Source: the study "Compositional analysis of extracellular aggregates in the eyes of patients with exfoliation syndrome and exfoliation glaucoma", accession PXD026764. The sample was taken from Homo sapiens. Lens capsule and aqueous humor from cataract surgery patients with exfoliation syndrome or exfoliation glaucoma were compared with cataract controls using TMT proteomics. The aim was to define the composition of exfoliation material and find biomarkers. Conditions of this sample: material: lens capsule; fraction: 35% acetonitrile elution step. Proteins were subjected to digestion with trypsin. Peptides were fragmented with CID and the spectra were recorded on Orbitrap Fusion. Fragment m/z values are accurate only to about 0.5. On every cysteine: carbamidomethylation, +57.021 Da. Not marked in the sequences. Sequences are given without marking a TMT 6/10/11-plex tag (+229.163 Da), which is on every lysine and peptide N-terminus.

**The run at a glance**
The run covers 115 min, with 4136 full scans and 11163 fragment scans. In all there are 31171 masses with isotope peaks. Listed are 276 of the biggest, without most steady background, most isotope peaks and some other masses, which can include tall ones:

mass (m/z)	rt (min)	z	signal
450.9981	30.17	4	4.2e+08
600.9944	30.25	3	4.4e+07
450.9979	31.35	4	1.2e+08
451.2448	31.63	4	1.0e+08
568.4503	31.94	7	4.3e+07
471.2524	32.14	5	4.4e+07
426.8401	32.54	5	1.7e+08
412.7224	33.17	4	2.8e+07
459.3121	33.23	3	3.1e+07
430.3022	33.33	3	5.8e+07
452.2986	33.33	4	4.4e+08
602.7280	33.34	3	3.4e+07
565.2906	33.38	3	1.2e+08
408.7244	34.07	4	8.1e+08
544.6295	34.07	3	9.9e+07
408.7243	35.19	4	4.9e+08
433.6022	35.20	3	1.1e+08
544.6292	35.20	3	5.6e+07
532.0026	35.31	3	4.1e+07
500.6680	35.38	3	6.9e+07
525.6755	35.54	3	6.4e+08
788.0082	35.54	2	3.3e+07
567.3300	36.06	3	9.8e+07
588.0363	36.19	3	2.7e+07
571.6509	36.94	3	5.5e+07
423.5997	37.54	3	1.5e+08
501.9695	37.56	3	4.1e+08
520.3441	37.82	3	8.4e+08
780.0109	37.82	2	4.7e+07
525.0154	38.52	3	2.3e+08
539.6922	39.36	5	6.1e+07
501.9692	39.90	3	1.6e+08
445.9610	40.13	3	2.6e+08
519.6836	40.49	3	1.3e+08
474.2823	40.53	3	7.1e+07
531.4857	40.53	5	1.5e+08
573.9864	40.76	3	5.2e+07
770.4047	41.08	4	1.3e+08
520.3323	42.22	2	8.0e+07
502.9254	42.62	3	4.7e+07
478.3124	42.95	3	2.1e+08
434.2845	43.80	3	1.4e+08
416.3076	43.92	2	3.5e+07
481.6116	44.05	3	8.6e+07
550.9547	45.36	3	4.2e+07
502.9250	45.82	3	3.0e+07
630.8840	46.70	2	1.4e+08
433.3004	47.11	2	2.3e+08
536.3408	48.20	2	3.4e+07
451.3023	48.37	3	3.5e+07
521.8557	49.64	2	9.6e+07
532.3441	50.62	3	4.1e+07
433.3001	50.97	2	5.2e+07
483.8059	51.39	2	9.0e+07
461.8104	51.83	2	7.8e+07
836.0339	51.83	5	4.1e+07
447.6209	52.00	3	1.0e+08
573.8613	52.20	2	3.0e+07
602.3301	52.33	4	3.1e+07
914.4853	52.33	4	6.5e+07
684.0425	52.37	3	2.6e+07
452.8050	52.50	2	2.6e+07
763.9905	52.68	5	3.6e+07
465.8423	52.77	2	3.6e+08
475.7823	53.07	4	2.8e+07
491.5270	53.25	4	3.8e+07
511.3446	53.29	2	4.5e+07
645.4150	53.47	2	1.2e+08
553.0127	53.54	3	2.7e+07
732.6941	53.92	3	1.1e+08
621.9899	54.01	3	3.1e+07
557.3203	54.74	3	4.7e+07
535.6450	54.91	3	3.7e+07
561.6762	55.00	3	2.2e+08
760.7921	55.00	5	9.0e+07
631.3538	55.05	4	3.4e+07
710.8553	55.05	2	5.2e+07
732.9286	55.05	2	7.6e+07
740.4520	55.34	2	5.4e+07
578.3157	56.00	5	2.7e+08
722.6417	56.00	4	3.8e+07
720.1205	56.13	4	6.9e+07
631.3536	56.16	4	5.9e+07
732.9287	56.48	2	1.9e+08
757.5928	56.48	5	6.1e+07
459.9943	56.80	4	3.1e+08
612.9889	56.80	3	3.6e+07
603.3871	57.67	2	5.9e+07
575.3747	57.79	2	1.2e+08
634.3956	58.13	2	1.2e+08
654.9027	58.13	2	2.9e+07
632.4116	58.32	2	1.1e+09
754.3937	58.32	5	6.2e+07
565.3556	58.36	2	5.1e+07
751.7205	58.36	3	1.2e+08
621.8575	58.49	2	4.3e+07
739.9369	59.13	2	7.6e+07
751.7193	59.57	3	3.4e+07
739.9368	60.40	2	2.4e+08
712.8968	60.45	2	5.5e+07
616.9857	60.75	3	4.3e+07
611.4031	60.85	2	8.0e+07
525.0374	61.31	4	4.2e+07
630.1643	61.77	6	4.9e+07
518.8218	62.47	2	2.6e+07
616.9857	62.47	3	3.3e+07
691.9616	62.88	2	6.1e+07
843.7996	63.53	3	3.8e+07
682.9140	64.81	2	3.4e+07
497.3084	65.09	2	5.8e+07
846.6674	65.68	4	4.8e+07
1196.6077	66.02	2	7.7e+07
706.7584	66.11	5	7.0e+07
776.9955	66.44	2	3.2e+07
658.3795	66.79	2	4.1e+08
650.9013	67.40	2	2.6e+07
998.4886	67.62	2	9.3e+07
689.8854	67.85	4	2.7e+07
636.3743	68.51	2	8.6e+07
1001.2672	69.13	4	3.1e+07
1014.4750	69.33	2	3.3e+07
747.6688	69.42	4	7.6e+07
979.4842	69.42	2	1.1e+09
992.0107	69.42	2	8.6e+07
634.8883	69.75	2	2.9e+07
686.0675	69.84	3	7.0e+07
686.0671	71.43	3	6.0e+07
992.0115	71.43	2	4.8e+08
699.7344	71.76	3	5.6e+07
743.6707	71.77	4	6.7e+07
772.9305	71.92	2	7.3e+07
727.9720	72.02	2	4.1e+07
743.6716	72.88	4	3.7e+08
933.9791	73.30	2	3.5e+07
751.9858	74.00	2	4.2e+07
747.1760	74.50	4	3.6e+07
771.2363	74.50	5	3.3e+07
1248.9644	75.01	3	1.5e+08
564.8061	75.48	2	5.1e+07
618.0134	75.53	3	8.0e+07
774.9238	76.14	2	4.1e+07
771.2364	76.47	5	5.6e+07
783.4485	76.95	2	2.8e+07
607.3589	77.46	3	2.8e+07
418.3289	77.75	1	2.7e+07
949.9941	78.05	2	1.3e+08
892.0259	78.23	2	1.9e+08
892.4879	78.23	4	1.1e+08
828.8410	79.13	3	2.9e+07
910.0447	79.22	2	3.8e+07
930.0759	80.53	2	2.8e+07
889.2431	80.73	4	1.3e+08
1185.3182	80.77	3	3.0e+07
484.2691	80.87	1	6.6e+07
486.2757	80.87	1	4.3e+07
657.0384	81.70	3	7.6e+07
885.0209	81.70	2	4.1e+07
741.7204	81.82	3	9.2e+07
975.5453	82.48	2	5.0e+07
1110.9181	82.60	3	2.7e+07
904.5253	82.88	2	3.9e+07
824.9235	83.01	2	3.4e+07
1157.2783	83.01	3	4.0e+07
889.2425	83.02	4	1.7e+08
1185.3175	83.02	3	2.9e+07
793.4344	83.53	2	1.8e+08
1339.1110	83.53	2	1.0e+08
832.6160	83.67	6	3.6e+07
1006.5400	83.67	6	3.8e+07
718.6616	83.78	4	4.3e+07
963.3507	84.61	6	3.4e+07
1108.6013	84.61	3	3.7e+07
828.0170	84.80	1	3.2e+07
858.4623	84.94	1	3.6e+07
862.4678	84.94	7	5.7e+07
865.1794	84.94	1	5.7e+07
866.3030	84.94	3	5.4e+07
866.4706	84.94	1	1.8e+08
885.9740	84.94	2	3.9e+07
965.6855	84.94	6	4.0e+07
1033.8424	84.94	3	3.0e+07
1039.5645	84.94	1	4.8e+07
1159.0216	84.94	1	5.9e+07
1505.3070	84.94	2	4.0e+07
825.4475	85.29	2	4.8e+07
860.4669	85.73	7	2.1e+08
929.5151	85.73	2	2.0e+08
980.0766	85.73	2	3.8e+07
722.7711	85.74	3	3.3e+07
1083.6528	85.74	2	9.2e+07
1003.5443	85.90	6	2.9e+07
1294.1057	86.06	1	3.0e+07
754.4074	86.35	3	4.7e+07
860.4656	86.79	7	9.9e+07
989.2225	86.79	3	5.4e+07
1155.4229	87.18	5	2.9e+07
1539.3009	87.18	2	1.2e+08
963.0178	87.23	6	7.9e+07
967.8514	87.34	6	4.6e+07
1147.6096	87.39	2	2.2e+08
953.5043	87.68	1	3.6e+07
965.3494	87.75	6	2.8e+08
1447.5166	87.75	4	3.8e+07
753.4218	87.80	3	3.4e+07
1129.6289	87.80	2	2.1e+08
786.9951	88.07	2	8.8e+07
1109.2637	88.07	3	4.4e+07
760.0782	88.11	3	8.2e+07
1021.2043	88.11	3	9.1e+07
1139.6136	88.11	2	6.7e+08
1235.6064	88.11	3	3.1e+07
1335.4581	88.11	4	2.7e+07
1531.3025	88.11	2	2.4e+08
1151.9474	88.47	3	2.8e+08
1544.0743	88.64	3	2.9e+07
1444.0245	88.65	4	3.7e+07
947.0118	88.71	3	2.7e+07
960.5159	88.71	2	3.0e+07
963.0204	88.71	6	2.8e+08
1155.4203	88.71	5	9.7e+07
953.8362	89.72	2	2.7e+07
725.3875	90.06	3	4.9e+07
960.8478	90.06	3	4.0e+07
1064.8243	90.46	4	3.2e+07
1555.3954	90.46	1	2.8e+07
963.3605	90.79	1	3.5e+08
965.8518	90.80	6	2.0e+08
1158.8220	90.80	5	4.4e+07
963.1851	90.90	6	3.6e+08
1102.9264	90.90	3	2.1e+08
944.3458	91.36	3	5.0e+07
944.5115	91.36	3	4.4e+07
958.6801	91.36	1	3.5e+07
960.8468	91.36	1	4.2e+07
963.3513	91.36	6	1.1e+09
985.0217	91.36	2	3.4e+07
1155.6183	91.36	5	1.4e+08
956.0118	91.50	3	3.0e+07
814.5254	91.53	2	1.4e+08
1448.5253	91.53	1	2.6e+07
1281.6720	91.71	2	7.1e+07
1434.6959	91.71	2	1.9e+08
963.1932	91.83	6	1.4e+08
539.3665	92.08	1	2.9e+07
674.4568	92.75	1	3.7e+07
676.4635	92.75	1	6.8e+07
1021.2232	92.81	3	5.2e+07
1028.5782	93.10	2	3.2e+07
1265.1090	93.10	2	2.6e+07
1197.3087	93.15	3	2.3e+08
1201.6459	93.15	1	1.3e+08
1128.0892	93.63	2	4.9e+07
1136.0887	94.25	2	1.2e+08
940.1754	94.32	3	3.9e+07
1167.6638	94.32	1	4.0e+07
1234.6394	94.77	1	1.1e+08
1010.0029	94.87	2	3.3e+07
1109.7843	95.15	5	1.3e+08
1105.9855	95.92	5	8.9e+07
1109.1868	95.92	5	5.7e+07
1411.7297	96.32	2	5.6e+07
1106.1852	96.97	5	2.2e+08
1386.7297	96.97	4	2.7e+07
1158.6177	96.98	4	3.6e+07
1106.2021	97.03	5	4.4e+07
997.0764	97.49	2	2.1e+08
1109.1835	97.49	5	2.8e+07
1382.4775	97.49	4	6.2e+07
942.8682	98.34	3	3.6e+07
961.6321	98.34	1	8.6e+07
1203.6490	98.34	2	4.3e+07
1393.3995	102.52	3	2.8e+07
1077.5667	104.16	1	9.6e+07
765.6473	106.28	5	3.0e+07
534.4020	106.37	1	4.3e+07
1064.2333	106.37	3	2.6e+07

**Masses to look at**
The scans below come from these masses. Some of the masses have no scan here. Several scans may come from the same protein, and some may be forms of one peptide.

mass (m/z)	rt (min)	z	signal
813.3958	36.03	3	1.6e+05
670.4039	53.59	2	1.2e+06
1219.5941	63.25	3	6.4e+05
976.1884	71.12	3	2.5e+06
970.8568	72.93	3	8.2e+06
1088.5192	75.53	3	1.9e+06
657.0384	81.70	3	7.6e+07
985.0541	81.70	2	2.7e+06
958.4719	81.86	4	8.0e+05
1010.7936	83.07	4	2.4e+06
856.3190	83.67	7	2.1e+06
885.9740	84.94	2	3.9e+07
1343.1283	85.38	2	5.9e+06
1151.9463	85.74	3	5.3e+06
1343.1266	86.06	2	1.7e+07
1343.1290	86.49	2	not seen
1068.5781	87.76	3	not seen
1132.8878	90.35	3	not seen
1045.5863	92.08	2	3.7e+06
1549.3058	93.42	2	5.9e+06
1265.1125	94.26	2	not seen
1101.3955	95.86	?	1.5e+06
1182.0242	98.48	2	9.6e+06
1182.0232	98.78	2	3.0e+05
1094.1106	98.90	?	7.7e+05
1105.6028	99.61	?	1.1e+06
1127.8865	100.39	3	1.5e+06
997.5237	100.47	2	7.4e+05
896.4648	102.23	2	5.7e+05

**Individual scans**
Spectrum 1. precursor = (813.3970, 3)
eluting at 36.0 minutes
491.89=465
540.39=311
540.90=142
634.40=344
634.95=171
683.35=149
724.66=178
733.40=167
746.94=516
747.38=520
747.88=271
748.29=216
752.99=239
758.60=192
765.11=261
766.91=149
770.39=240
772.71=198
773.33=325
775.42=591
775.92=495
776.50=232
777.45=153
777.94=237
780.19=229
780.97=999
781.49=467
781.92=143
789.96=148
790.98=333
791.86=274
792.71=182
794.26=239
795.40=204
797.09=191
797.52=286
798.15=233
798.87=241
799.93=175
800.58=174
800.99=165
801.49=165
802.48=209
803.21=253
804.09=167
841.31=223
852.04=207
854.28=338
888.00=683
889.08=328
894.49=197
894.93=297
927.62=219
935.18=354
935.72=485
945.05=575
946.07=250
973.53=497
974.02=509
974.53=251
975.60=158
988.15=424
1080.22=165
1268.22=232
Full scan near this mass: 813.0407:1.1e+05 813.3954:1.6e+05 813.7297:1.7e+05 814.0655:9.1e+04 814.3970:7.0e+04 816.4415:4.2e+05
Fragment annotation: {"y4": 491.89, "y7 +P(ox)GE": 790.98, "y8 +P": 888.00, "y9 +G": 945.05, "y15^2": 772.71, "b6": 780.97, "b9 +P(ox)GE": 1080.22, "b9^2": 540.39, "b11 +MG": 1268.22, "b11^2": 634.40, "b12^2 +P": 683.35, "b13^2 +Q": 747.38, "b14^2 +G": 775.42, "b18^2": 974.02, "y8 isotope": 889.08, "y9 isotope": 946.07}
Candidate peptides:
#1 RGPP(ox)GAP(ox)GEMGPQGPP(ox)GEP(ox)GFR (confidence 20%)
#2 RGPP(ox)GAP(ox)GEMGPQGP(ox)PGEP(ox)GFR (confidence 10%)
#3 none of these (confidence 70%)
Protein: Collagen alpha-2(IV) chain (COL4A2, P08572), if the peptide is right

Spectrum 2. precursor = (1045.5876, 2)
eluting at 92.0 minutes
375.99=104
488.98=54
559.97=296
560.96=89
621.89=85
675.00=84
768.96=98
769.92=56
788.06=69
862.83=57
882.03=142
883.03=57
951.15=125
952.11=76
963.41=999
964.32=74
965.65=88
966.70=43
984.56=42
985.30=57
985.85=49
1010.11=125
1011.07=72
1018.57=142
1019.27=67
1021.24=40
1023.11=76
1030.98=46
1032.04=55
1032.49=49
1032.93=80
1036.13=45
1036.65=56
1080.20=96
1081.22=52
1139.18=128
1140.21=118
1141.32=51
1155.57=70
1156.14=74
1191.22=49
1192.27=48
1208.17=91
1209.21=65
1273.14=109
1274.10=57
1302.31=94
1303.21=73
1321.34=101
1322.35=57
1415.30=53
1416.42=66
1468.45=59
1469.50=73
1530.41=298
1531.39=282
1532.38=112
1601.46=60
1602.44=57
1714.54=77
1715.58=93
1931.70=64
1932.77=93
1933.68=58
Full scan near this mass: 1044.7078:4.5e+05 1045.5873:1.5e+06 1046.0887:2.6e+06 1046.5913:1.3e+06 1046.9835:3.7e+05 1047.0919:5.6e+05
Fragment annotation: {"y1 +K": 375.99, "y2 +I": 488.98, "y3 +A": 559.97, "y4 +D": 675.00, "y5 +L": 788.06, "y6 +Y": 951.15, "y7 +E": 1080.20, "y8 +Q": 1208.17, "y9 +L": 1321.34, "y10 +F": 1468.45, "b3 +TYQ": 621.89, "b4 +F": 768.96, "b5 +L": 882.03, "b6 +Q": 1010.11, "b7 +E": 1139.18, "b8 +Y": 1302.31, "b9 +L": 1415.30, "b10 +D": 1530.41, "b11 +A": 1601.46, "b12 +I": 1714.54, "y8-NH3": 1191.22, "precursor-H2O^2": 1036.13, "y3 isotope": 560.96, "b4 isotope": 769.92, "b5 isotope": 883.03, "y6 isotope": 952.11, "b6 isotope": 1011.07, "y7 isotope": 1081.22, "y8 isotope": 1209.21, "b8 isotope": 1303.21, "y9 isotope": 1322.35, "b10 isotope": 1531.39, "b11 isotope": 1602.44, "b12 isotope": 1715.58}
Candidate peptides:
#1 TYQFLQEYLDAIK (confidence 99%)
Protein: Serpin B4 (SERPINB4, P48594)

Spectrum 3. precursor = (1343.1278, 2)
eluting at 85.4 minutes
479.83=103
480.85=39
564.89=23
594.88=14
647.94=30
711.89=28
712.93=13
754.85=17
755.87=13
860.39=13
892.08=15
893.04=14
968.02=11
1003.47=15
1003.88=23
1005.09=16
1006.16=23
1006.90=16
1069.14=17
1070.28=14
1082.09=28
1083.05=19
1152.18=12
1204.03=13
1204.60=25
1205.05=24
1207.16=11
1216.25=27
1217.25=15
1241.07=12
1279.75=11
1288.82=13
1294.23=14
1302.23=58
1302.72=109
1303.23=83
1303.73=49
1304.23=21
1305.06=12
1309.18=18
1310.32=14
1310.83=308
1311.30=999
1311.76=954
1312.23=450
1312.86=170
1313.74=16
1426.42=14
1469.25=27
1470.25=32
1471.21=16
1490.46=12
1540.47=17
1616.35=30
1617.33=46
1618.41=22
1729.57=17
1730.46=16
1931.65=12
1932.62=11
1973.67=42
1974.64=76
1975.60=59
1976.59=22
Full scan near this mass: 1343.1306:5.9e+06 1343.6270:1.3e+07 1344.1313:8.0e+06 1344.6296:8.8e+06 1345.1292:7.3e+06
Fragment annotation: {"y4": 479.83, "y9": 1082.09, "y12 +CNI": 1469.25, "y13 +F": 1616.35, "y16 +PFL": 1973.67, "b3 +FST": 564.89, "b4 +M(ox)": 711.89, "b8": 1216.25, "y4 isotope": 480.85, "b4 isotope": 712.93, "y9 isotope": 1083.05, "b8 isotope": 1217.25}
Candidate peptides:
#1 FSTM(ox)PFLFCNINNVCN(deam)FASR (confidence 40%)
#2 FSTM(ox)PFLFCNINN(deam)VCNFASR (confidence 25%)
#3 FSTM(ox)PFLFCNIN(deam)NVCNFASR (confidence 10%)
#4 none of these (confidence 25%)
Protein: Collagen alpha-1(IV) chain (COL4A1, P02462), if the peptide is right

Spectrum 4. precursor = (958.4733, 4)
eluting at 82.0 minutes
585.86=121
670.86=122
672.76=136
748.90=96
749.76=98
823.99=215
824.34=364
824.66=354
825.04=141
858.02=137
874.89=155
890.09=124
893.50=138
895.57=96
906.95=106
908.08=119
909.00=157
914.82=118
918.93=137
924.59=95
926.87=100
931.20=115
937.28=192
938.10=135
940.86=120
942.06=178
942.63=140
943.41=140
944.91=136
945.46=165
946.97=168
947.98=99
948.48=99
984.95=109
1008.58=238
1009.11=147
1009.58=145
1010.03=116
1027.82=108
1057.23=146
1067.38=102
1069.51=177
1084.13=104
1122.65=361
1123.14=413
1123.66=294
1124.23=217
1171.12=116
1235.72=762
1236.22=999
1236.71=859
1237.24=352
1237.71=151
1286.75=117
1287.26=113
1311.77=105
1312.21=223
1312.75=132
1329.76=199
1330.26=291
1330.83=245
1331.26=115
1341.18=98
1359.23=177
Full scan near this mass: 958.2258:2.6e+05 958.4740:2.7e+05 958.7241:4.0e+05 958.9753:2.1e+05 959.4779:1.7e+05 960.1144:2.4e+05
Fragment annotation: -
Candidate peptides: no reliable match

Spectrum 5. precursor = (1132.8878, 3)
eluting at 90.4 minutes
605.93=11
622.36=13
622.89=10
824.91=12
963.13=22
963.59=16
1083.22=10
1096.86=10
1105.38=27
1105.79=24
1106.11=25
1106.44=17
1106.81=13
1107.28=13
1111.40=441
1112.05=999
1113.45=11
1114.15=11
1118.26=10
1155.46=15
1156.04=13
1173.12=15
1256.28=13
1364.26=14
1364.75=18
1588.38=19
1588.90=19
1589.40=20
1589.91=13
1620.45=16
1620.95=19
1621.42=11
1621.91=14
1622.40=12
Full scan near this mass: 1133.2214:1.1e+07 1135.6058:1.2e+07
Fragment annotation: -
Candidate peptides:
#1 GTCNYYANAYSFWLATIERSEM(ox)FK (confidence 60%)
#2 none of these (confidence 40%)
Protein: Collagen alpha-1(IV) chain (COL4A1, P02462), if the peptide is right

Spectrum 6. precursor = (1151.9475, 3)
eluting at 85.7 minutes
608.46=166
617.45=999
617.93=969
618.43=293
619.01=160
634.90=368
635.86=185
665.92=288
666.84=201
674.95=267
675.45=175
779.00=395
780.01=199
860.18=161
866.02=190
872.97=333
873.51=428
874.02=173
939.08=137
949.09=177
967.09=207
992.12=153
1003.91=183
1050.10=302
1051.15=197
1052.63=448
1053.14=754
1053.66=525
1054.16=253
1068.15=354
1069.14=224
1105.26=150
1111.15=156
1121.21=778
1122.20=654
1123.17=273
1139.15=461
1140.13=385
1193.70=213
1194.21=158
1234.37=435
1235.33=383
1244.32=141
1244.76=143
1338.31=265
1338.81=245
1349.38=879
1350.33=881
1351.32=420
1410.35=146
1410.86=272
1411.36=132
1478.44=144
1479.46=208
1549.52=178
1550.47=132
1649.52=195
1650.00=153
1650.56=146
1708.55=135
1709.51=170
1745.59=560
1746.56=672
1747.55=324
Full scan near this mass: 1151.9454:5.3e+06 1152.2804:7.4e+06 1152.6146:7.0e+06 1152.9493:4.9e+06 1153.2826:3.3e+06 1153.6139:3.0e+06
Fragment annotation: {"y5": 634.90, "y7 +IK": 1105.26, "y8 +E": 1234.37, "y10 +ED": 1478.44, "y11 +A": 1549.52, "y13 +PV": 1745.59, "y13^2": 873.51, "y19^2": 1193.70, "y20^2 +T": 1244.32, "y22^2 +ST": 1338.31, "b3 +SYW": 665.92, "b4 +L": 779.00, "b5 +S": 866.02, "b6 +T": 967.09, "b7 +T": 1068.15, "b8 +A": 1139.15, "b13": 1708.55, "b21^2": 1410.35, "b6-H2O": 949.09, "b8-H2O": 1121.21, "y9^2 or b10^2": 674.95, "y14^2 or a6": 939.08, "y6 or y24^3": 992.12, "b17^2 or y16^2": 1052.63, "y9 or b10": 1349.38, "y5 isotope": 635.86, "b4 isotope": 780.01, "b7 isotope": 1069.14, "b8-H2O isotope": 1122.20, "b8 isotope": 1140.13, "y8 isotope": 1235.33, "y11 isotope": 1550.47, "b13 isotope": 1709.51, "y13 isotope": 1746.56}
Candidate peptides:
#1 SYWLSTTAPLPMMPVAEDEIKPYISR (confidence 99%)
Protein: Collagen alpha-2(IV) chain (COL4A2, P08572)

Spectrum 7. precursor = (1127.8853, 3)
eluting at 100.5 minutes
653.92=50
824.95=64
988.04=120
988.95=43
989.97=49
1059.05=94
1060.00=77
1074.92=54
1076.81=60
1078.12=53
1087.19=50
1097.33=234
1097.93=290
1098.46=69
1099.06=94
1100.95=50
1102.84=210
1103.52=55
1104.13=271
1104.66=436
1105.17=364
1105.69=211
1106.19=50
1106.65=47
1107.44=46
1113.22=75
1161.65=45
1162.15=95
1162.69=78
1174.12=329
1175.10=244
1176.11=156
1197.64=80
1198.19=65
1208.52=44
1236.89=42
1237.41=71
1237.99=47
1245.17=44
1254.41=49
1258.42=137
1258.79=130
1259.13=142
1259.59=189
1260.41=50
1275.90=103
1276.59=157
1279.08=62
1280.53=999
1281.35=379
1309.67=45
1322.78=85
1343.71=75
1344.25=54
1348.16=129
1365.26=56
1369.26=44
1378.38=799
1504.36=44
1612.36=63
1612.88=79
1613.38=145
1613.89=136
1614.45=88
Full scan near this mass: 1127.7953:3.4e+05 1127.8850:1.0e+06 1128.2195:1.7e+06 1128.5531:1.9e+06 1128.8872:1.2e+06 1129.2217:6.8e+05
Fragment annotation: {"y16^2": 1104.13, "y17^2 +N(deam)": 1162.15, "y19^2 +YA": 1279.08, "b5": 824.95, "b6 +Y": 988.04, "b7 +A": 1059.05, "b8 +N(deam)": 1174.12, "b9 +A": 1245.17, "b6 isotope": 988.95, "b7 isotope": 1060.00, "b8 isotope": 1175.10}
Candidate peptides:
#1 GTCNYYAN(deam)AYSFWLATIERSEMFK (confidence 40%)
#2 none of these (confidence 60%)
Protein: Collagen alpha-1(IV) chain (COL4A1, P02462), if the peptide is right

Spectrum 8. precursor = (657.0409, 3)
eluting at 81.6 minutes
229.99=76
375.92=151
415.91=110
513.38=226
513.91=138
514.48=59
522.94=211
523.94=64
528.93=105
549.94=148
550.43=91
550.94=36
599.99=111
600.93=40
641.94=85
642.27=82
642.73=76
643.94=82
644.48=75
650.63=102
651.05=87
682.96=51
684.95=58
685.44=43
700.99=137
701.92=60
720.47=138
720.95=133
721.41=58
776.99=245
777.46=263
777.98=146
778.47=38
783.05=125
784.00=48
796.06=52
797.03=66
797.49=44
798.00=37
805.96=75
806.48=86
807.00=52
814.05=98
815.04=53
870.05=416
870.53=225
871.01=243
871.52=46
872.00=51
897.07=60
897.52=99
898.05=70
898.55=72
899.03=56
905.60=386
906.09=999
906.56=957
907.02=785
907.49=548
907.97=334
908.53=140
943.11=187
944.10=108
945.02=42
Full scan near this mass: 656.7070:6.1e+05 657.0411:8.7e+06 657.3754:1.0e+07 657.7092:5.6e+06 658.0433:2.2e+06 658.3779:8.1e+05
Fragment annotation: {"y1 +K": 375.92, "y2 +F": 522.94, "y4 +EM": 783.05, "y5 +S": 870.05, "y6^2 +R": 513.38, "y9^2 +TIE": 684.95, "y10^2 +A": 720.47, "y11^2 +L": 777.46, "b1 +W": 415.91, "b2 +L": 528.93, "b3 +A": 599.99, "b4 +T": 700.99, "b5 +I": 814.05, "b6 +E": 943.11, "b7^2 +R": 549.94, "b11^2": 797.03, "b5-H2O": 796.06, "precursor-H2O^3": 651.05, "y2 isotope": 523.94, "b3 isotope": 600.93, "b4 isotope": 701.92, "y4 isotope": 784.00, "b5 isotope": 815.04, "b6 isotope": 944.10}
Candidate peptides:
#1 WLATIERSEMFK (confidence 99%)
Protein: Collagen alpha-1(IV) chain (COL4A1, P02462)

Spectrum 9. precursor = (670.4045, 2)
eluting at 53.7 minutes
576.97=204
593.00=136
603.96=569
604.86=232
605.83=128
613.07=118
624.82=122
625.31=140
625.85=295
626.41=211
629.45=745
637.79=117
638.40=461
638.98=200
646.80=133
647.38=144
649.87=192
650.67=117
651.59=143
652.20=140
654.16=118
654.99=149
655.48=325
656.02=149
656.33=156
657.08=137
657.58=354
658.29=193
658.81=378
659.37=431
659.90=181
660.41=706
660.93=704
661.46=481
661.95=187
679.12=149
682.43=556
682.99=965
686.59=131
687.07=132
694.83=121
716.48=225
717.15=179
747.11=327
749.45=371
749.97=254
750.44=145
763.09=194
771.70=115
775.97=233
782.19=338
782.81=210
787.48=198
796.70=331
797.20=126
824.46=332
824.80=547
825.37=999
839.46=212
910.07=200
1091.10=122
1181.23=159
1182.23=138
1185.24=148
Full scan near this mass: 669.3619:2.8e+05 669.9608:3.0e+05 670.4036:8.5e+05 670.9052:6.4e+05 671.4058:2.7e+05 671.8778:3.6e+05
Fragment annotation: -
Candidate peptides: no reliable match

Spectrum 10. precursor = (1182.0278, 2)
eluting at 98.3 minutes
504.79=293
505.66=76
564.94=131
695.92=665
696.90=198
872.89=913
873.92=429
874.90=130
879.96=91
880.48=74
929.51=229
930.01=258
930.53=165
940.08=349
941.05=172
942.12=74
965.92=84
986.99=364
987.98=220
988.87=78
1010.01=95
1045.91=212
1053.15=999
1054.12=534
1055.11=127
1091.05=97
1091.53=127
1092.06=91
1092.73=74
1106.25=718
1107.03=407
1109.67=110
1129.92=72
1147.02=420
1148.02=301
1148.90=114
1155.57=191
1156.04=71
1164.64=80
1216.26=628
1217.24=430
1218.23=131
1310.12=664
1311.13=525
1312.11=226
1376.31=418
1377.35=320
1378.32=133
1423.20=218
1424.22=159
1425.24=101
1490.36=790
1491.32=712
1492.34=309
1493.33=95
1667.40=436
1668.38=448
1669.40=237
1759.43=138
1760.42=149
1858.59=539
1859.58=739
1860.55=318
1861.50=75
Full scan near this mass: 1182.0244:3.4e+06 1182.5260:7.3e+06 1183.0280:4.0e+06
Fragment annotation: {"y3 +CYY": 504.79, "y7": 872.89, "y8 +N": 986.99, "y9 +C": 1147.02, "y10 +Y": 1310.12, "y11 +L": 1423.20, "y13 +PF": 1667.40, "b3 +FST": 564.94, "b4 +M": 695.92, "b6 +PF": 940.08, "b7 +L": 1053.15, "b8 +Y": 1216.26, "b9 +C": 1376.31, "b10 +N": 1490.36, "b13 +PGD": 1759.43, "b14 +V": 1858.59, "y9-NH3": 1129.92, "y3 isotope": 505.66, "b4 isotope": 696.90, "y7 isotope": 873.92, "b6 isotope": 941.05, "y8 isotope": 987.98, "b7 isotope": 1054.12, "y9 isotope": 1148.02, "b8 isotope": 1217.24, "y10 isotope": 1311.13, "b9 isotope": 1377.35, "y11 isotope": 1424.22, "b10 isotope": 1491.32, "y13 isotope": 1668.38, "b13 isotope": 1760.42, "b14 isotope": 1859.58}
Candidate peptides:
#1 FSTMPFLYCNPGDVCYY (confidence 99%)
Protein: Collagen alpha-2(IV) chain (COL4A2, P08572)

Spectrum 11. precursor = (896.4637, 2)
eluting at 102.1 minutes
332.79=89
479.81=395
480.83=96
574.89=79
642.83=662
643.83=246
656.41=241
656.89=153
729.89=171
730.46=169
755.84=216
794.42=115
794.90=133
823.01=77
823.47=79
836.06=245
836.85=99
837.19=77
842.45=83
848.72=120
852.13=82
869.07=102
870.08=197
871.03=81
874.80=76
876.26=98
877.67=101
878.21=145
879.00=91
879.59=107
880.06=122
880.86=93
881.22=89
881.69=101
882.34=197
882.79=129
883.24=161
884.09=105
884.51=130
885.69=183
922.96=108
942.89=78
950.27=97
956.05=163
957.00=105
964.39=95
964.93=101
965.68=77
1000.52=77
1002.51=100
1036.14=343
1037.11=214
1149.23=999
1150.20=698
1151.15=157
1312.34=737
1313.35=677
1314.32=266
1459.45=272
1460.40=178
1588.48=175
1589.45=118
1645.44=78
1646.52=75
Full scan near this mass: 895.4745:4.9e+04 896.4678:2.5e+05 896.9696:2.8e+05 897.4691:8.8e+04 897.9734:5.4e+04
Fragment annotation: {"y3 +EGQ": 332.79, "y4 +F": 479.81, "y5 +Y": 642.83, "y7 +LL": 869.07, "y8 +S": 956.05, "b5": 836.06, "b7 +SL": 1036.14, "b8 +L": 1149.23, "b9 +Y": 1312.34, "b10 +F": 1459.45, "b11 +E": 1588.48, "b12 +G": 1645.44, "y4 isotope": 480.83, "y5 isotope": 643.83, "y8 isotope": 957.00, "b7 isotope": 1037.11, "b8 isotope": 1150.20, "b9 isotope": 1313.35, "b10 isotope": 1460.40, "b11 isotope": 1589.45, "b12 isotope": 1646.52}
Candidate peptides:
#1 LWSGYSLLYFEGQ (confidence 99%)
Protein: Collagen alpha-2(IV) chain (COL4A2, P08572)

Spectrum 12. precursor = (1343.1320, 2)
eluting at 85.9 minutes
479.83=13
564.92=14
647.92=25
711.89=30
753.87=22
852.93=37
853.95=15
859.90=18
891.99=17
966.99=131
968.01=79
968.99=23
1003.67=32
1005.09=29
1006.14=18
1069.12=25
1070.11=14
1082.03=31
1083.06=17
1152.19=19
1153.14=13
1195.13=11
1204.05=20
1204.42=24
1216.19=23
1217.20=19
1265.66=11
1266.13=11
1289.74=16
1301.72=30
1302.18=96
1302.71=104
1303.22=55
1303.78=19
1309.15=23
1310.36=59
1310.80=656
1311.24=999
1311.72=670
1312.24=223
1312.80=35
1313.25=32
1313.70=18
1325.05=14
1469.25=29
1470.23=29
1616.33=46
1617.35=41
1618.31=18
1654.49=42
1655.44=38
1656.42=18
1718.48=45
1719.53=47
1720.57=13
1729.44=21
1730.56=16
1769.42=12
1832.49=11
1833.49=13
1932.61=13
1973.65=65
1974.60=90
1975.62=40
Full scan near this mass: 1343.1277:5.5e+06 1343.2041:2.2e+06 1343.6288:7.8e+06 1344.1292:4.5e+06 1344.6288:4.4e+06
Fragment annotation: {"y6": 753.87, "y7 +V": 852.93, "y8 +N": 966.99, "y9 +N(deam)": 1082.03, "y11 +NI": 1309.15, "y12 +C": 1469.25, "y13 +F": 1616.33, "y14 +L": 1729.44, "y16 +PF": 1973.65, "b4": 711.89, "b7 +PFL": 1069.12, "b8 +F": 1216.19, "b12": 1718.48, "b13 +N": 1832.49, "y7 isotope": 853.95, "y8 isotope": 968.01, "b7 isotope": 1070.11, "y9 isotope": 1083.06, "b8 isotope": 1217.20, "y12 isotope": 1470.23, "y13 isotope": 1617.35, "b12 isotope": 1719.53, "y14 isotope": 1730.56, "b13 isotope": 1833.49, "y16 isotope": 1974.60}
Candidate peptides:
#1 FSTM(ox)PFLFCNIN(deam)NVCNFASR (confidence 80%)
#2 none of these (confidence 20%)
Protein: Collagen alpha-1(IV) chain (COL4A1, P02462), if the peptide is right

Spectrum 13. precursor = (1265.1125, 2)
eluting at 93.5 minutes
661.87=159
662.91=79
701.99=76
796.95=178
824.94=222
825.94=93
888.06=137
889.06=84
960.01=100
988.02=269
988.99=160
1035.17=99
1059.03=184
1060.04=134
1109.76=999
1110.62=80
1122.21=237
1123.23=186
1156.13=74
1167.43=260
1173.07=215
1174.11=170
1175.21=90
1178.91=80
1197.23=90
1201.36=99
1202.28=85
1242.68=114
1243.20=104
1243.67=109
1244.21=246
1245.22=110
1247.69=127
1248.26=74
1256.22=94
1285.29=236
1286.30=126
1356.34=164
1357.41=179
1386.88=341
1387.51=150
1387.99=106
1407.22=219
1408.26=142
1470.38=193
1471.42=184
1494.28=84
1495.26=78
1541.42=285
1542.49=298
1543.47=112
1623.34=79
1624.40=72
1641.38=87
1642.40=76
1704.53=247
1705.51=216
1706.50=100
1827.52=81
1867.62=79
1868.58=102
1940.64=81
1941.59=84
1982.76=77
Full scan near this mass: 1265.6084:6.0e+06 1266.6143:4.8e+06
Fragment annotation: {"y6": 701.99, "y7 +W": 888.06, "y8 +F": 1035.17, "y9 +S": 1122.21, "y10 +Y": 1285.29, "y11 +A": 1356.34, "y12 +N": 1470.38, "y13 +A": 1541.42, "y14 +Y": 1704.53, "y15 +Y": 1867.62, "b4": 661.87, "b5 +Y": 824.94, "b6 +Y": 988.02, "b7 +A": 1059.03, "b8 +N": 1173.07, "b9 +A": 1244.21, "b10 +Y": 1407.22, "b11 +S": 1494.28, "b12 +F": 1641.38, "b13 +W": 1827.52, "b14 +L": 1940.64, "b8-NH3": 1156.13, "b12-H2O": 1623.34, "a5": 796.95, "a6": 960.01, "b4 isotope": 662.91, "b5 isotope": 825.94, "y7 isotope": 889.06, "b6 isotope": 988.99, "b7 isotope": 1060.04, "y9 isotope": 1123.23, "b8 isotope": 1174.11, "b9 isotope": 1245.22, "y10 isotope": 1286.30, "b10 isotope": 1408.26, "y12 isotope": 1471.42, "b11 isotope": 1495.26, "y13 isotope": 1542.49, "b12 isotope": 1642.40, "y14 isotope": 1705.51, "y15 isotope": 1868.58, "b14 isotope": 1941.59}
Candidate peptides:
#1 GTCNYYANAYSFWLATIER (confidence 99%)
Protein: Collagen alpha-1(IV) chain (COL4A1, P02462)

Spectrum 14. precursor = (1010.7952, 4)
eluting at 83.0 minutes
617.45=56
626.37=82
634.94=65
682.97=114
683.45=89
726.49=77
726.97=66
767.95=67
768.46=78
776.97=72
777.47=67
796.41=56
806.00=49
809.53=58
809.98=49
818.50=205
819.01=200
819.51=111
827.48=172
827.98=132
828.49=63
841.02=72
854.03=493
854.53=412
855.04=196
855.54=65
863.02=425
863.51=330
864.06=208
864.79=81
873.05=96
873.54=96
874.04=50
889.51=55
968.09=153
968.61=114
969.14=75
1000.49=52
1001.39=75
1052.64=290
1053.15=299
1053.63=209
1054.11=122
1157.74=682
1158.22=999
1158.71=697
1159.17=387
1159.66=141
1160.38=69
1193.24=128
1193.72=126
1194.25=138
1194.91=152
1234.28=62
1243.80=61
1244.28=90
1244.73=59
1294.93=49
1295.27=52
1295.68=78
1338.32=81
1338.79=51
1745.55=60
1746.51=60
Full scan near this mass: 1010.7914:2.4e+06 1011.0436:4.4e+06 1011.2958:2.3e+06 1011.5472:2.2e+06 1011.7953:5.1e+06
Compared with scan 6, this peptide measures about 586.33 Da heavier. Shared peaks include scan 6's y13^2, y19^2, y20^2 and y22^2.
Fragment annotation: {"y13^2": 873.54, "y16^2 +PMM": 1053.15, "y18^2 +PL": 1158.22, "y19^2 +A": 1193.72, "y20^2 +T": 1244.28, "y21^2 +T": 1294.93, "y22^2 +S": 1338.32, "y27^3": 1194.91, "b7^2": 683.45, "b8^2 +S": 726.97, "b9^2 +T": 777.47, "b10^2 +T": 827.98, "b13^2 +APL": 968.61, "y5-H2O": 617.45, "b11^2 or y21^3": 863.51}
Candidate peptides:
#1 NDKSYWLSTTAPLPMMPVAEDEIKPYISR (confidence 90%)
Protein: Collagen alpha-2(IV) chain (COL4A2, P08572)

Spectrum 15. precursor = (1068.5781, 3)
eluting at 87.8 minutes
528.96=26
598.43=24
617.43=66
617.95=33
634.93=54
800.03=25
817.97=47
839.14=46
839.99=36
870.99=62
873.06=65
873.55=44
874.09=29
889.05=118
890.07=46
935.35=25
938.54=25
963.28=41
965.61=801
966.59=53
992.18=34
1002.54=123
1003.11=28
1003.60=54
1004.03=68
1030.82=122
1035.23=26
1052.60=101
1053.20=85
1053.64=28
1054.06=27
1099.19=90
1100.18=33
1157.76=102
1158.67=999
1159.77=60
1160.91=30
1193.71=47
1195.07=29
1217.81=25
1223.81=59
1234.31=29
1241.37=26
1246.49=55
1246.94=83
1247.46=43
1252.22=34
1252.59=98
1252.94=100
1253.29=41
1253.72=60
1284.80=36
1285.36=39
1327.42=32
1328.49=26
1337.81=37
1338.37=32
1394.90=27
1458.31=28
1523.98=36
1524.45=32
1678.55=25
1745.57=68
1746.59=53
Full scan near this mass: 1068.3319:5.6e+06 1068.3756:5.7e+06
Against scan 6, the neutral mass is about 250.11 Da lighter. The peaks in common include scan 6's y5, y8, y13, y13^2 and y22^2. Moved by the same mass, divided by the ion's charge: scan 6's b4 to 528.96 (b2 here), b7 to 817.97 (b5 here), b8 to 889.05 (b6 here), b13 to 1458.31 (b11 here), b21^2 to 1284.80 (b19^2 here).
Fragment annotation: {"y5": 634.93, "y6 +K": 992.18, "y8 +EI": 1234.31, "y13": 1745.57, "y13^2": 873.06, "y16^2 +PMM": 1052.60, "y18^2 +PL": 1157.76, "y22^2": 1337.81, "b2 +WL": 528.96, "b5 +STT": 817.97, "b6 +A": 889.05, "b8 +PL": 1099.19, "b10 +PM": 1327.42, "b11 +M": 1458.31, "b19^2": 1284.80, "b5-H2O": 800.03, "b6 isotope": 890.07, "b8 isotope": 1100.18, "b10 isotope": 1328.49, "y13 isotope": 1746.59}
Candidate peptides:
#1 WLSTTAPLPMMPVAEDEIKPYISR (confidence 80%)
#2 none of these (confidence 20%)
Protein: Collagen alpha-2(IV) chain (COL4A2, P08572), if the peptide is right

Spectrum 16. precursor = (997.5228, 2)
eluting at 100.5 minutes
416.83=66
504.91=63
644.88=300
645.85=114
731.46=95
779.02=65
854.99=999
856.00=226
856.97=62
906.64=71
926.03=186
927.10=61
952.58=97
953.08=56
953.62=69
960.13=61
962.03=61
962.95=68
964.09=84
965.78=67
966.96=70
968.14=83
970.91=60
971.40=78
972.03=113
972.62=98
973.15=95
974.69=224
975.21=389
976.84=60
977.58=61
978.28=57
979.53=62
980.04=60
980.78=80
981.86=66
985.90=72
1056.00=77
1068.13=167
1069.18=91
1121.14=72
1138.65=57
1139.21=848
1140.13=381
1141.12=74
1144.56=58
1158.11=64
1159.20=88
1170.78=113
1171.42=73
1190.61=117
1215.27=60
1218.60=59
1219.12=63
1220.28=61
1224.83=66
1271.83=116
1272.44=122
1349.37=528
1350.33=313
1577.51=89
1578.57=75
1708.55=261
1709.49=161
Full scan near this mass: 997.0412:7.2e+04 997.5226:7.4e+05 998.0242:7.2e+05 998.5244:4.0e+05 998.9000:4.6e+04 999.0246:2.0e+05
Fragment annotation: -
Candidate peptides: unknown

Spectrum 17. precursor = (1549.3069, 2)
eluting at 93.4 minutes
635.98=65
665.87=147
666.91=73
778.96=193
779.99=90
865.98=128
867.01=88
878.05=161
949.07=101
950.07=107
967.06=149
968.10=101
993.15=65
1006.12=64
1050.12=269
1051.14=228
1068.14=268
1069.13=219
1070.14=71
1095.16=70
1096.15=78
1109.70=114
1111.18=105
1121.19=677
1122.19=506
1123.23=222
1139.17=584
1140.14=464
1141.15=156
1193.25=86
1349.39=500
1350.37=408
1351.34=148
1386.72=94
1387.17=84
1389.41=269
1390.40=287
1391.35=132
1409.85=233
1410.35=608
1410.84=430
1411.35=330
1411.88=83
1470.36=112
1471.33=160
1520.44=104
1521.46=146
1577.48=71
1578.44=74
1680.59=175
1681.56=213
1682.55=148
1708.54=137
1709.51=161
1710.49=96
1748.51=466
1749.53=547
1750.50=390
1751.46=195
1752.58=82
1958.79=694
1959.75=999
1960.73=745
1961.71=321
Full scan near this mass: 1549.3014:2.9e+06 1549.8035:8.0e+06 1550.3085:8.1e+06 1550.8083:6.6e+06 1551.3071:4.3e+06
Compared with scan 6, this peptide measures about 356.22 Da lighter. Recurring here: that scan's b3, b4, b5, b6, b7, b8 and b13. Shifted by that mass: scan 6's y8 to 878.05 (y5 here), y11 to 1193.25 (y8 here), y13 to 1389.41 (y10 here).
Fragment annotation: {"y3 +KPY": 635.98, "y5 +EI": 878.05, "y6 +D": 993.15, "y8 +AE": 1193.25, "y10 +PV": 1389.41, "y11 +M": 1520.44, "y13 +PM": 1748.51, "y15 +PL": 1958.79, "b3 +SYW": 665.87, "b4 +L": 778.96, "b5 +S": 865.98, "b6 +T": 967.06, "b7 +T": 1068.14, "b8 +A": 1139.17, "b10 +PL": 1349.39, "b12 +PM": 1577.48, "b13 +M": 1708.54, "y16-H2O^2": 1006.12, "b6-H2O": 949.07, "b7-H2O": 1050.12, "b8-H2O": 1121.19, "a8": 1111.18, "a13": 1680.59, "b3 isotope": 666.91, "b4 isotope": 779.99, "b5 isotope": 867.01, "b6 isotope": 968.10, "b7-H2O isotope": 1051.14, "b7 isotope": 1069.13, "b8 isotope": 1140.14, "b10 isotope": 1350.37, "y10 isotope": 1390.40, "b12 isotope": 1578.44, "b13 isotope": 1709.51, "y13 isotope": 1749.53, "y15 isotope": 1959.75}
Candidate peptides:
#1 SYWLSTTAPLPMMPVAEDEIKPY (confidence 99%)
Protein: Collagen alpha-2(IV) chain (COL4A2, P08572)

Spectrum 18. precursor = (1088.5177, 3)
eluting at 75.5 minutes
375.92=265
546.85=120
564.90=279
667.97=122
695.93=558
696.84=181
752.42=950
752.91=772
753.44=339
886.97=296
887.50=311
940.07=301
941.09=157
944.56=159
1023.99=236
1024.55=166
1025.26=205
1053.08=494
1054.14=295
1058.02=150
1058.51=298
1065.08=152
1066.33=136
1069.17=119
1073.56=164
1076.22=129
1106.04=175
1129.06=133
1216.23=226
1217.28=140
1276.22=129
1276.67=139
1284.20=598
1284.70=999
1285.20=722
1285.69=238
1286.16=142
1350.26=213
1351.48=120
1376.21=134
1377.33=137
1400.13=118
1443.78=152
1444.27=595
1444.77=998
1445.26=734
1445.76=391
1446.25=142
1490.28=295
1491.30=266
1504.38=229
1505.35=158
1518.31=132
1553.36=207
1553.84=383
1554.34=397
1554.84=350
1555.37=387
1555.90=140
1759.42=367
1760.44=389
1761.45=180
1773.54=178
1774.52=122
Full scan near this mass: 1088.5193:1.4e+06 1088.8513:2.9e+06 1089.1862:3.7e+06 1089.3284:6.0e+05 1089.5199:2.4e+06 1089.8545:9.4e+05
Against scan 10, this peptide measures about 900.49 Da heavier. Recurring here: scan 10's b3, b4, b6, b7, b8, b9, b10 and b13. Shifted by that mass: that scan's y7 to 1773.54 (y13 here).
Fragment annotation: {"y1 +K": 375.92, "y10": 1504.38, "y10^2": 752.91, "y13 +PGD": 1773.54, "y13^2": 887.50, "y14^2 +N": 944.56, "y15^2 +C": 1023.99, "y16^2 +Y": 1106.04, "y19^2 +PFL": 1284.70, "y20^2 +M": 1350.26, "y22^2 +ST": 1443.78, "b3 +FST": 564.90, "b4 +M": 695.93, "b6 +PF": 940.07, "b7 +L": 1053.08, "b8 +Y": 1216.23, "b9 +C": 1376.21, "b10 +N": 1490.28, "b13 +PGD": 1759.42, "b22^2": 1444.77, "b3-H2O": 546.85, "a4": 667.97, "a7": 1025.26, "b4 isotope": 696.84, "b6 isotope": 941.09, "b7 isotope": 1054.14, "b8 isotope": 1217.28, "b9 isotope": 1377.33, "b10 isotope": 1491.30, "y10 isotope": 1505.35, "b13 isotope": 1760.44, "y13 isotope": 1774.52}
Candidate peptides:
#1 FSTMPFLYCNPGDVCYYASRNDK (confidence 90%)
Protein: Collagen alpha-2(IV) chain (COL4A2, P08572)

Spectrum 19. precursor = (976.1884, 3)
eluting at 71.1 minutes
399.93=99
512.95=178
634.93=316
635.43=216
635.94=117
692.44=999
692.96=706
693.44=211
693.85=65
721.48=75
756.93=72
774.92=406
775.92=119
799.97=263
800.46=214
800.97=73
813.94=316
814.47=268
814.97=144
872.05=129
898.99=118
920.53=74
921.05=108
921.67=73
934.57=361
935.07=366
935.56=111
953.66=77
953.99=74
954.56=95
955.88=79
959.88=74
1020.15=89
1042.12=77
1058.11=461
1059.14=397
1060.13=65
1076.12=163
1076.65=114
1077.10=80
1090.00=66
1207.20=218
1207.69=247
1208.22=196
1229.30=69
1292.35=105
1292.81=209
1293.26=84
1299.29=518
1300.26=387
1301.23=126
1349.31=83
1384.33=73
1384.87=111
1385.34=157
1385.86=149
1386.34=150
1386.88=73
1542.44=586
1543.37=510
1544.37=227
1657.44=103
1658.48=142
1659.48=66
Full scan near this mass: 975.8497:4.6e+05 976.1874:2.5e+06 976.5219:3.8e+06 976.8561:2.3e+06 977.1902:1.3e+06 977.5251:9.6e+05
Fragment annotation: {"y7": 774.92, "y10 +P(ox)GL": 1058.11, "y13 +P(ox)GA": 1299.29, "y15 +GW": 1542.44, "y16 +D": 1657.44, "y22^2": 1207.69, "y24^2 +GL": 1292.81, "b2 +IG": 399.93, "b3 +L": 512.95, "b9^2": 634.93, "b10 +D": 1384.33, "b10^2": 692.44, "b12^2 +GW": 814.47, "b14^2 +P(ox)G": 898.99, "b15^2 +A": 935.07, "b17^2 +P(ox)G": 1020.15, "b18^2 +L": 1076.12, "y7-H2O": 756.93, "y7 isotope": 775.92, "y13 isotope": 1300.26, "y15 isotope": 1543.37}
Candidate peptides:
#1 IGLP(ox)GGKGDDGWP(ox)GAP(ox)GLP(ox)GFP(ox)GLR (confidence 35%)
#2 none of these (confidence 65%)
Protein: Collagen alpha-2(IV) chain (COL4A2, P08572), if the peptide is right

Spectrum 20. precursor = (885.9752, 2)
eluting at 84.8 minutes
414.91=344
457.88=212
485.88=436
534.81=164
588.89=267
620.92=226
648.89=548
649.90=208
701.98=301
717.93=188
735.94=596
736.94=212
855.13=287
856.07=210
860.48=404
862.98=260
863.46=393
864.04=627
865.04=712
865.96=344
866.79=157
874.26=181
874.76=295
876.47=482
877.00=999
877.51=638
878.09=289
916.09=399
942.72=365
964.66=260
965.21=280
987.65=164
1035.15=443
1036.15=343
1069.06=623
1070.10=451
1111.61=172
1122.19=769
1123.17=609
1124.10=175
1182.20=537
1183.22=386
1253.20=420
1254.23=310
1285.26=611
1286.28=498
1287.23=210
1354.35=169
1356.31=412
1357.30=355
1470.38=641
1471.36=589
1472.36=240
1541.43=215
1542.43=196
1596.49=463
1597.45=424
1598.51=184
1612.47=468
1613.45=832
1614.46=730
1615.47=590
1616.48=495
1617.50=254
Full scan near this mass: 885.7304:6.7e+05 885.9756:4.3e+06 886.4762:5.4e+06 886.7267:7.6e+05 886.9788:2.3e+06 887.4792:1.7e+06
Relative to scan 13, the neutral mass is about 758.27 Da lighter. Recurring here: that scan's y6, y8, y9, y10, y11 and y12. Moved by the same mass: scan 13's b8 to 414.91 (b2 here), b9 to 485.88 (b3 here), b10 to 648.89 (b4 here), b11 to 735.94 (b5 here), b13 to 1069.06 (b7 here).
Fragment annotation: {"y5": 588.89, "y6 +L": 701.98, "y8 +FW": 1035.15, "y9 +S": 1122.19, "y10 +Y": 1285.26, "y11 +A": 1356.31, "y12 +N": 1470.38, "b2 +AN": 414.91, "b3 +A": 485.88, "b4 +Y": 648.89, "b5 +S": 735.94, "b7 +FW": 1069.06, "b8 +L": 1182.20, "b9 +A": 1253.20, "b10 +T": 1354.35, "b12 +IE": 1596.49, "b5-H2O": 717.93, "b6-H2O": 865.04, "a3": 457.88, "a4": 620.92, "a6": 855.13, "precursor-H2O^2": 876.47, "b4 isotope": 649.90, "b5 isotope": 736.94, "b6-H2O isotope": 865.96, "y8 isotope": 1036.15, "b7 isotope": 1070.10, "y9 isotope": 1123.17, "b8 isotope": 1183.22, "b9 isotope": 1254.23, "y10 isotope": 1286.28, "y11 isotope": 1357.30, "y12 isotope": 1471.36, "b12 isotope": 1597.45}
Candidate peptides:
#1 ANAYSFWLATIER (confidence 99%)
Protein: Collagen alpha-1(IV) chain (COL4A1, P02462)

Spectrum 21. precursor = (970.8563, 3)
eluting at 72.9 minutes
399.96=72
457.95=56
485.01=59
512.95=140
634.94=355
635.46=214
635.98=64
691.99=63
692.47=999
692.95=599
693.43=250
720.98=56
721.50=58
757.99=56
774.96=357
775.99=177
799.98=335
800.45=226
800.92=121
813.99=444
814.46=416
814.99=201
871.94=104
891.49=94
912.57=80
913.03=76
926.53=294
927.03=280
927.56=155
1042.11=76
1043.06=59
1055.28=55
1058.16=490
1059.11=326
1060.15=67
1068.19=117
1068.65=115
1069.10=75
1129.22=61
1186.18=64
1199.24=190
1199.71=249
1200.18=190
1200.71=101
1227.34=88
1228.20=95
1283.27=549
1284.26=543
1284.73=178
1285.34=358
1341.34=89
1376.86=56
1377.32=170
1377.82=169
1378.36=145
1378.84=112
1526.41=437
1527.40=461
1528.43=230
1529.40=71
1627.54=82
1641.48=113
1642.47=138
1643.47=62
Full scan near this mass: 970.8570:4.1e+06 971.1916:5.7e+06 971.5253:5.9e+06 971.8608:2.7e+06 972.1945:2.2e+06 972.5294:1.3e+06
Fragment annotation: {"y4": 457.95, "y7 +P(ox)GF": 774.96, "y10 +P(ox)GL": 1058.16, "y11 +A": 1129.22, "y12 +G": 1186.18, "y15 +GWP": 1526.41, "y16 +D": 1641.48, "y22^2": 1199.71, "y22^3": 799.98, "y24^2 +GL": 1284.73, "b2 +IG": 399.96, "b3 +L": 512.95, "b9^2": 634.94, "b10^2 +D": 692.47, "b11^2 +G": 720.98, "b12 +W": 1627.54, "b12^2": 813.99, "b14^2 +PG": 891.49, "b15^2 +A": 926.53, "b18^2 +P(ox)GL": 1068.19, "b21^2 +P(ox)GF": 1227.34, "y7-NH3": 757.99, "a3": 485.01, "y13 or b22^2": 1283.27, "y7 isotope": 775.99, "y10 isotope": 1059.11, "y15 isotope": 1527.40, "y16 isotope": 1642.47}
Candidate peptides:
#1 IGLP(ox)GGKGDDGWPGAP(ox)GLP(ox)GFP(ox)GLR (confidence 70%)
#2 none of these (confidence 30%)
Protein: Collagen alpha-2(IV) chain (COL4A2, P08572), if the peptide is right

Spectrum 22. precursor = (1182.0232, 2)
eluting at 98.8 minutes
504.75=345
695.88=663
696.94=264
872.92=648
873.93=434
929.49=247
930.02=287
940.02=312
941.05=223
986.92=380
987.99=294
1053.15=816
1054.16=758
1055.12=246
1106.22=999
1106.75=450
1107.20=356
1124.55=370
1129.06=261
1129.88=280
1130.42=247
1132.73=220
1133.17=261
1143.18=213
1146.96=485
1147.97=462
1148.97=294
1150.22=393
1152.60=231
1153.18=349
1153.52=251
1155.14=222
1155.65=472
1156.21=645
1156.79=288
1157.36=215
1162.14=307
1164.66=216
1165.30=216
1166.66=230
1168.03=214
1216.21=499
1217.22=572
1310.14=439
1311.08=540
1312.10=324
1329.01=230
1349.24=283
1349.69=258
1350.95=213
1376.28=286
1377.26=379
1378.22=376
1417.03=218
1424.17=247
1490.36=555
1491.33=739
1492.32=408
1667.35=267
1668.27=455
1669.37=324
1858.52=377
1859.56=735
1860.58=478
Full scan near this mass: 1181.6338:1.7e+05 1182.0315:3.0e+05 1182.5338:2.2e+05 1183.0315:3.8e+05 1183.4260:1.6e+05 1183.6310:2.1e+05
Same precursor as scan 10. The peaks in common include scan 10's b10, b14, y3, y7, y8, y9, y10 and y13.
Fragment annotation: {"y3 +CYY": 504.75, "y7": 872.92, "y8 +N": 986.92, "y9 +C": 1146.96, "y10 +Y": 1310.14, "y13 +PFL": 1667.35, "b4": 695.88, "b6 +PF": 940.02, "b7 +L": 1053.15, "b8 +Y": 1216.21, "b9 +C": 1376.28, "b10 +N": 1490.36, "b14": 1858.52, "y9-H2O": 1129.06, "b4 isotope": 696.94, "y7 isotope": 873.93, "b6 isotope": 941.05, "y8 isotope": 987.99}
Candidate peptides:
#1 FSTMPFLYCNPGDVCYY (confidence 65%)
#2 none of these (confidence 35%)
Protein: Collagen alpha-2(IV) chain (COL4A2, P08572), if the peptide is right

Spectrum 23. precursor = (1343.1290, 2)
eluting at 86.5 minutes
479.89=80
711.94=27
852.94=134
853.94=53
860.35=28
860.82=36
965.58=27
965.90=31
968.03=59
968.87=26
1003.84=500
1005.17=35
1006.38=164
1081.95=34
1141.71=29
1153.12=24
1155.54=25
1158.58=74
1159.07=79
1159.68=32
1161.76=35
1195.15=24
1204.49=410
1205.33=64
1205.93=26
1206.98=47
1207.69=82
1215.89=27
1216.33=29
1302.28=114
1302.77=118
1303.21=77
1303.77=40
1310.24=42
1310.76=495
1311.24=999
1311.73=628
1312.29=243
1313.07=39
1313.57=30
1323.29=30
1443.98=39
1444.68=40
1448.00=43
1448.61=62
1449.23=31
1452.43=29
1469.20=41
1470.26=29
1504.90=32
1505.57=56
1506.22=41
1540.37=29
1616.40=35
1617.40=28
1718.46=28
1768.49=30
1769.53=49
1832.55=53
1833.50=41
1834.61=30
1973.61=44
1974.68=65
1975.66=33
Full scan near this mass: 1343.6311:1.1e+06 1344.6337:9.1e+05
Fragment annotation: {"y4": 479.89, "y7 +VCN": 852.94, "y8 +N(deam)": 968.03, "y10 +IN": 1195.15, "y12 +CN": 1469.20, "y13 +F": 1616.40, "y16 +PFL": 1973.61, "b4": 711.94, "b8": 1216.33, "b13": 1832.55, "y12-NH3": 1452.43, "y7 isotope": 853.94, "y8 isotope": 968.87, "y12 isotope": 1470.26, "y13 isotope": 1617.40, "b13 isotope": 1833.50, "y16 isotope": 1974.68}
Candidate peptides:
#1 FSTM(ox)PFLFCNINN(deam)VCNFASR (confidence 15%)
#2 FSTM(ox)PFLFCNINNVCN(deam)FASR (confidence 10%)
#3 none of these (confidence 75%)
Protein: Collagen alpha-1(IV) chain (COL4A1, P02462), if the peptide is right

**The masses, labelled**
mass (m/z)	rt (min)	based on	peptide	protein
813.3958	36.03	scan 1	RGPP(ox)GAP(ox)GEMGPQGPP(ox)GEP(ox)GFR (only a guess)	COL4A2, if the peptide is right
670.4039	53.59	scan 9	unlabelled	-
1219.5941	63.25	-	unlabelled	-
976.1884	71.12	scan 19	IGLP(ox)GGKGDDGWP(ox)GAP(ox)GLP(ox)GFP(ox)GLR (only a guess)	COL4A2, if the peptide is right
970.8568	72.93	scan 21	IGLP(ox)GGKGDDGWPGAP(ox)GLP(ox)GFP(ox)GLR (uncertain)	COL4A2, if the peptide is right
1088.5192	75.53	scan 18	FSTMPFLYCNPGDVCYYASRNDK	COL4A2
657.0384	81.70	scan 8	WLATIERSEMFK	COL4A1
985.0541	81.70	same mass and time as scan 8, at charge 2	WLATIERSEMFK	COL4A1
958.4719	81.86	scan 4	unlabelled	-
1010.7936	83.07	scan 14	NDKSYWLSTTAPLPMMPVAEDEIKPYISR	COL4A2
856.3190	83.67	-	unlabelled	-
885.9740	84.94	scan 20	ANAYSFWLATIER	COL4A1
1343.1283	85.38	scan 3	FSTM(ox)PFLFCNINNVCN(deam)FASR (only a guess)	COL4A1, if the peptide is right
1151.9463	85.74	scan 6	SYWLSTTAPLPMMPVAEDEIKPYISR	COL4A2
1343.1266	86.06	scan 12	FSTM(ox)PFLFCNIN(deam)NVCNFASR (uncertain)	COL4A1, if the peptide is right
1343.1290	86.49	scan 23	FSTM(ox)PFLFCNINN(deam)VCNFASR (only a guess)	COL4A1, if the peptide is right
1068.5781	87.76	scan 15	WLSTTAPLPMMPVAEDEIKPYISR (uncertain)	COL4A2, if the peptide is right
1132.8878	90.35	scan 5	GTCNYYANAYSFWLATIERSEM(ox)FK (uncertain)	COL4A1, if the peptide is right
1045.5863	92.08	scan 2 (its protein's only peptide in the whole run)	TYQFLQEYLDAIK	SERPINB4 (rests on one peptide)
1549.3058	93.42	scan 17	SYWLSTTAPLPMMPVAEDEIKPY	COL4A2
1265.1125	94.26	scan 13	GTCNYYANAYSFWLATIER	COL4A1
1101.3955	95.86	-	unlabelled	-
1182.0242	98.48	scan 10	FSTMPFLYCNPGDVCYY	COL4A2
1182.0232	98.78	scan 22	FSTMPFLYCNPGDVCYY (uncertain)	COL4A2, if the peptide is right
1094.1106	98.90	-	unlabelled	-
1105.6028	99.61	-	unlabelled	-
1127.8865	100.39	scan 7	GTCNYYAN(deam)AYSFWLATIERSEMFK (only a guess)	COL4A1, if the peptide is right
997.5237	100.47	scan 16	unlabelled	-
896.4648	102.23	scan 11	LWSGYSLLYFEGQ	COL4A2

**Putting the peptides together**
- Scans 6, 10, 11, 14, 17 and 18: 6 peptides of Collagen alpha-2(IV) chain (COL4A2, P08572). These scans cover residues 1511-1523 and 1541-1589 of its 1712 residues. Scans 1, 15, 19, 21 and 22 may belong here too.
- Scans 8, 13 and 20: 3 peptides of Collagen alpha-1(IV) chain (COL4A1, P02462). These scans cover residues 1620-1643 of its 1669 residues. Scans 3, 5, 7, 12 and 23 may belong here too.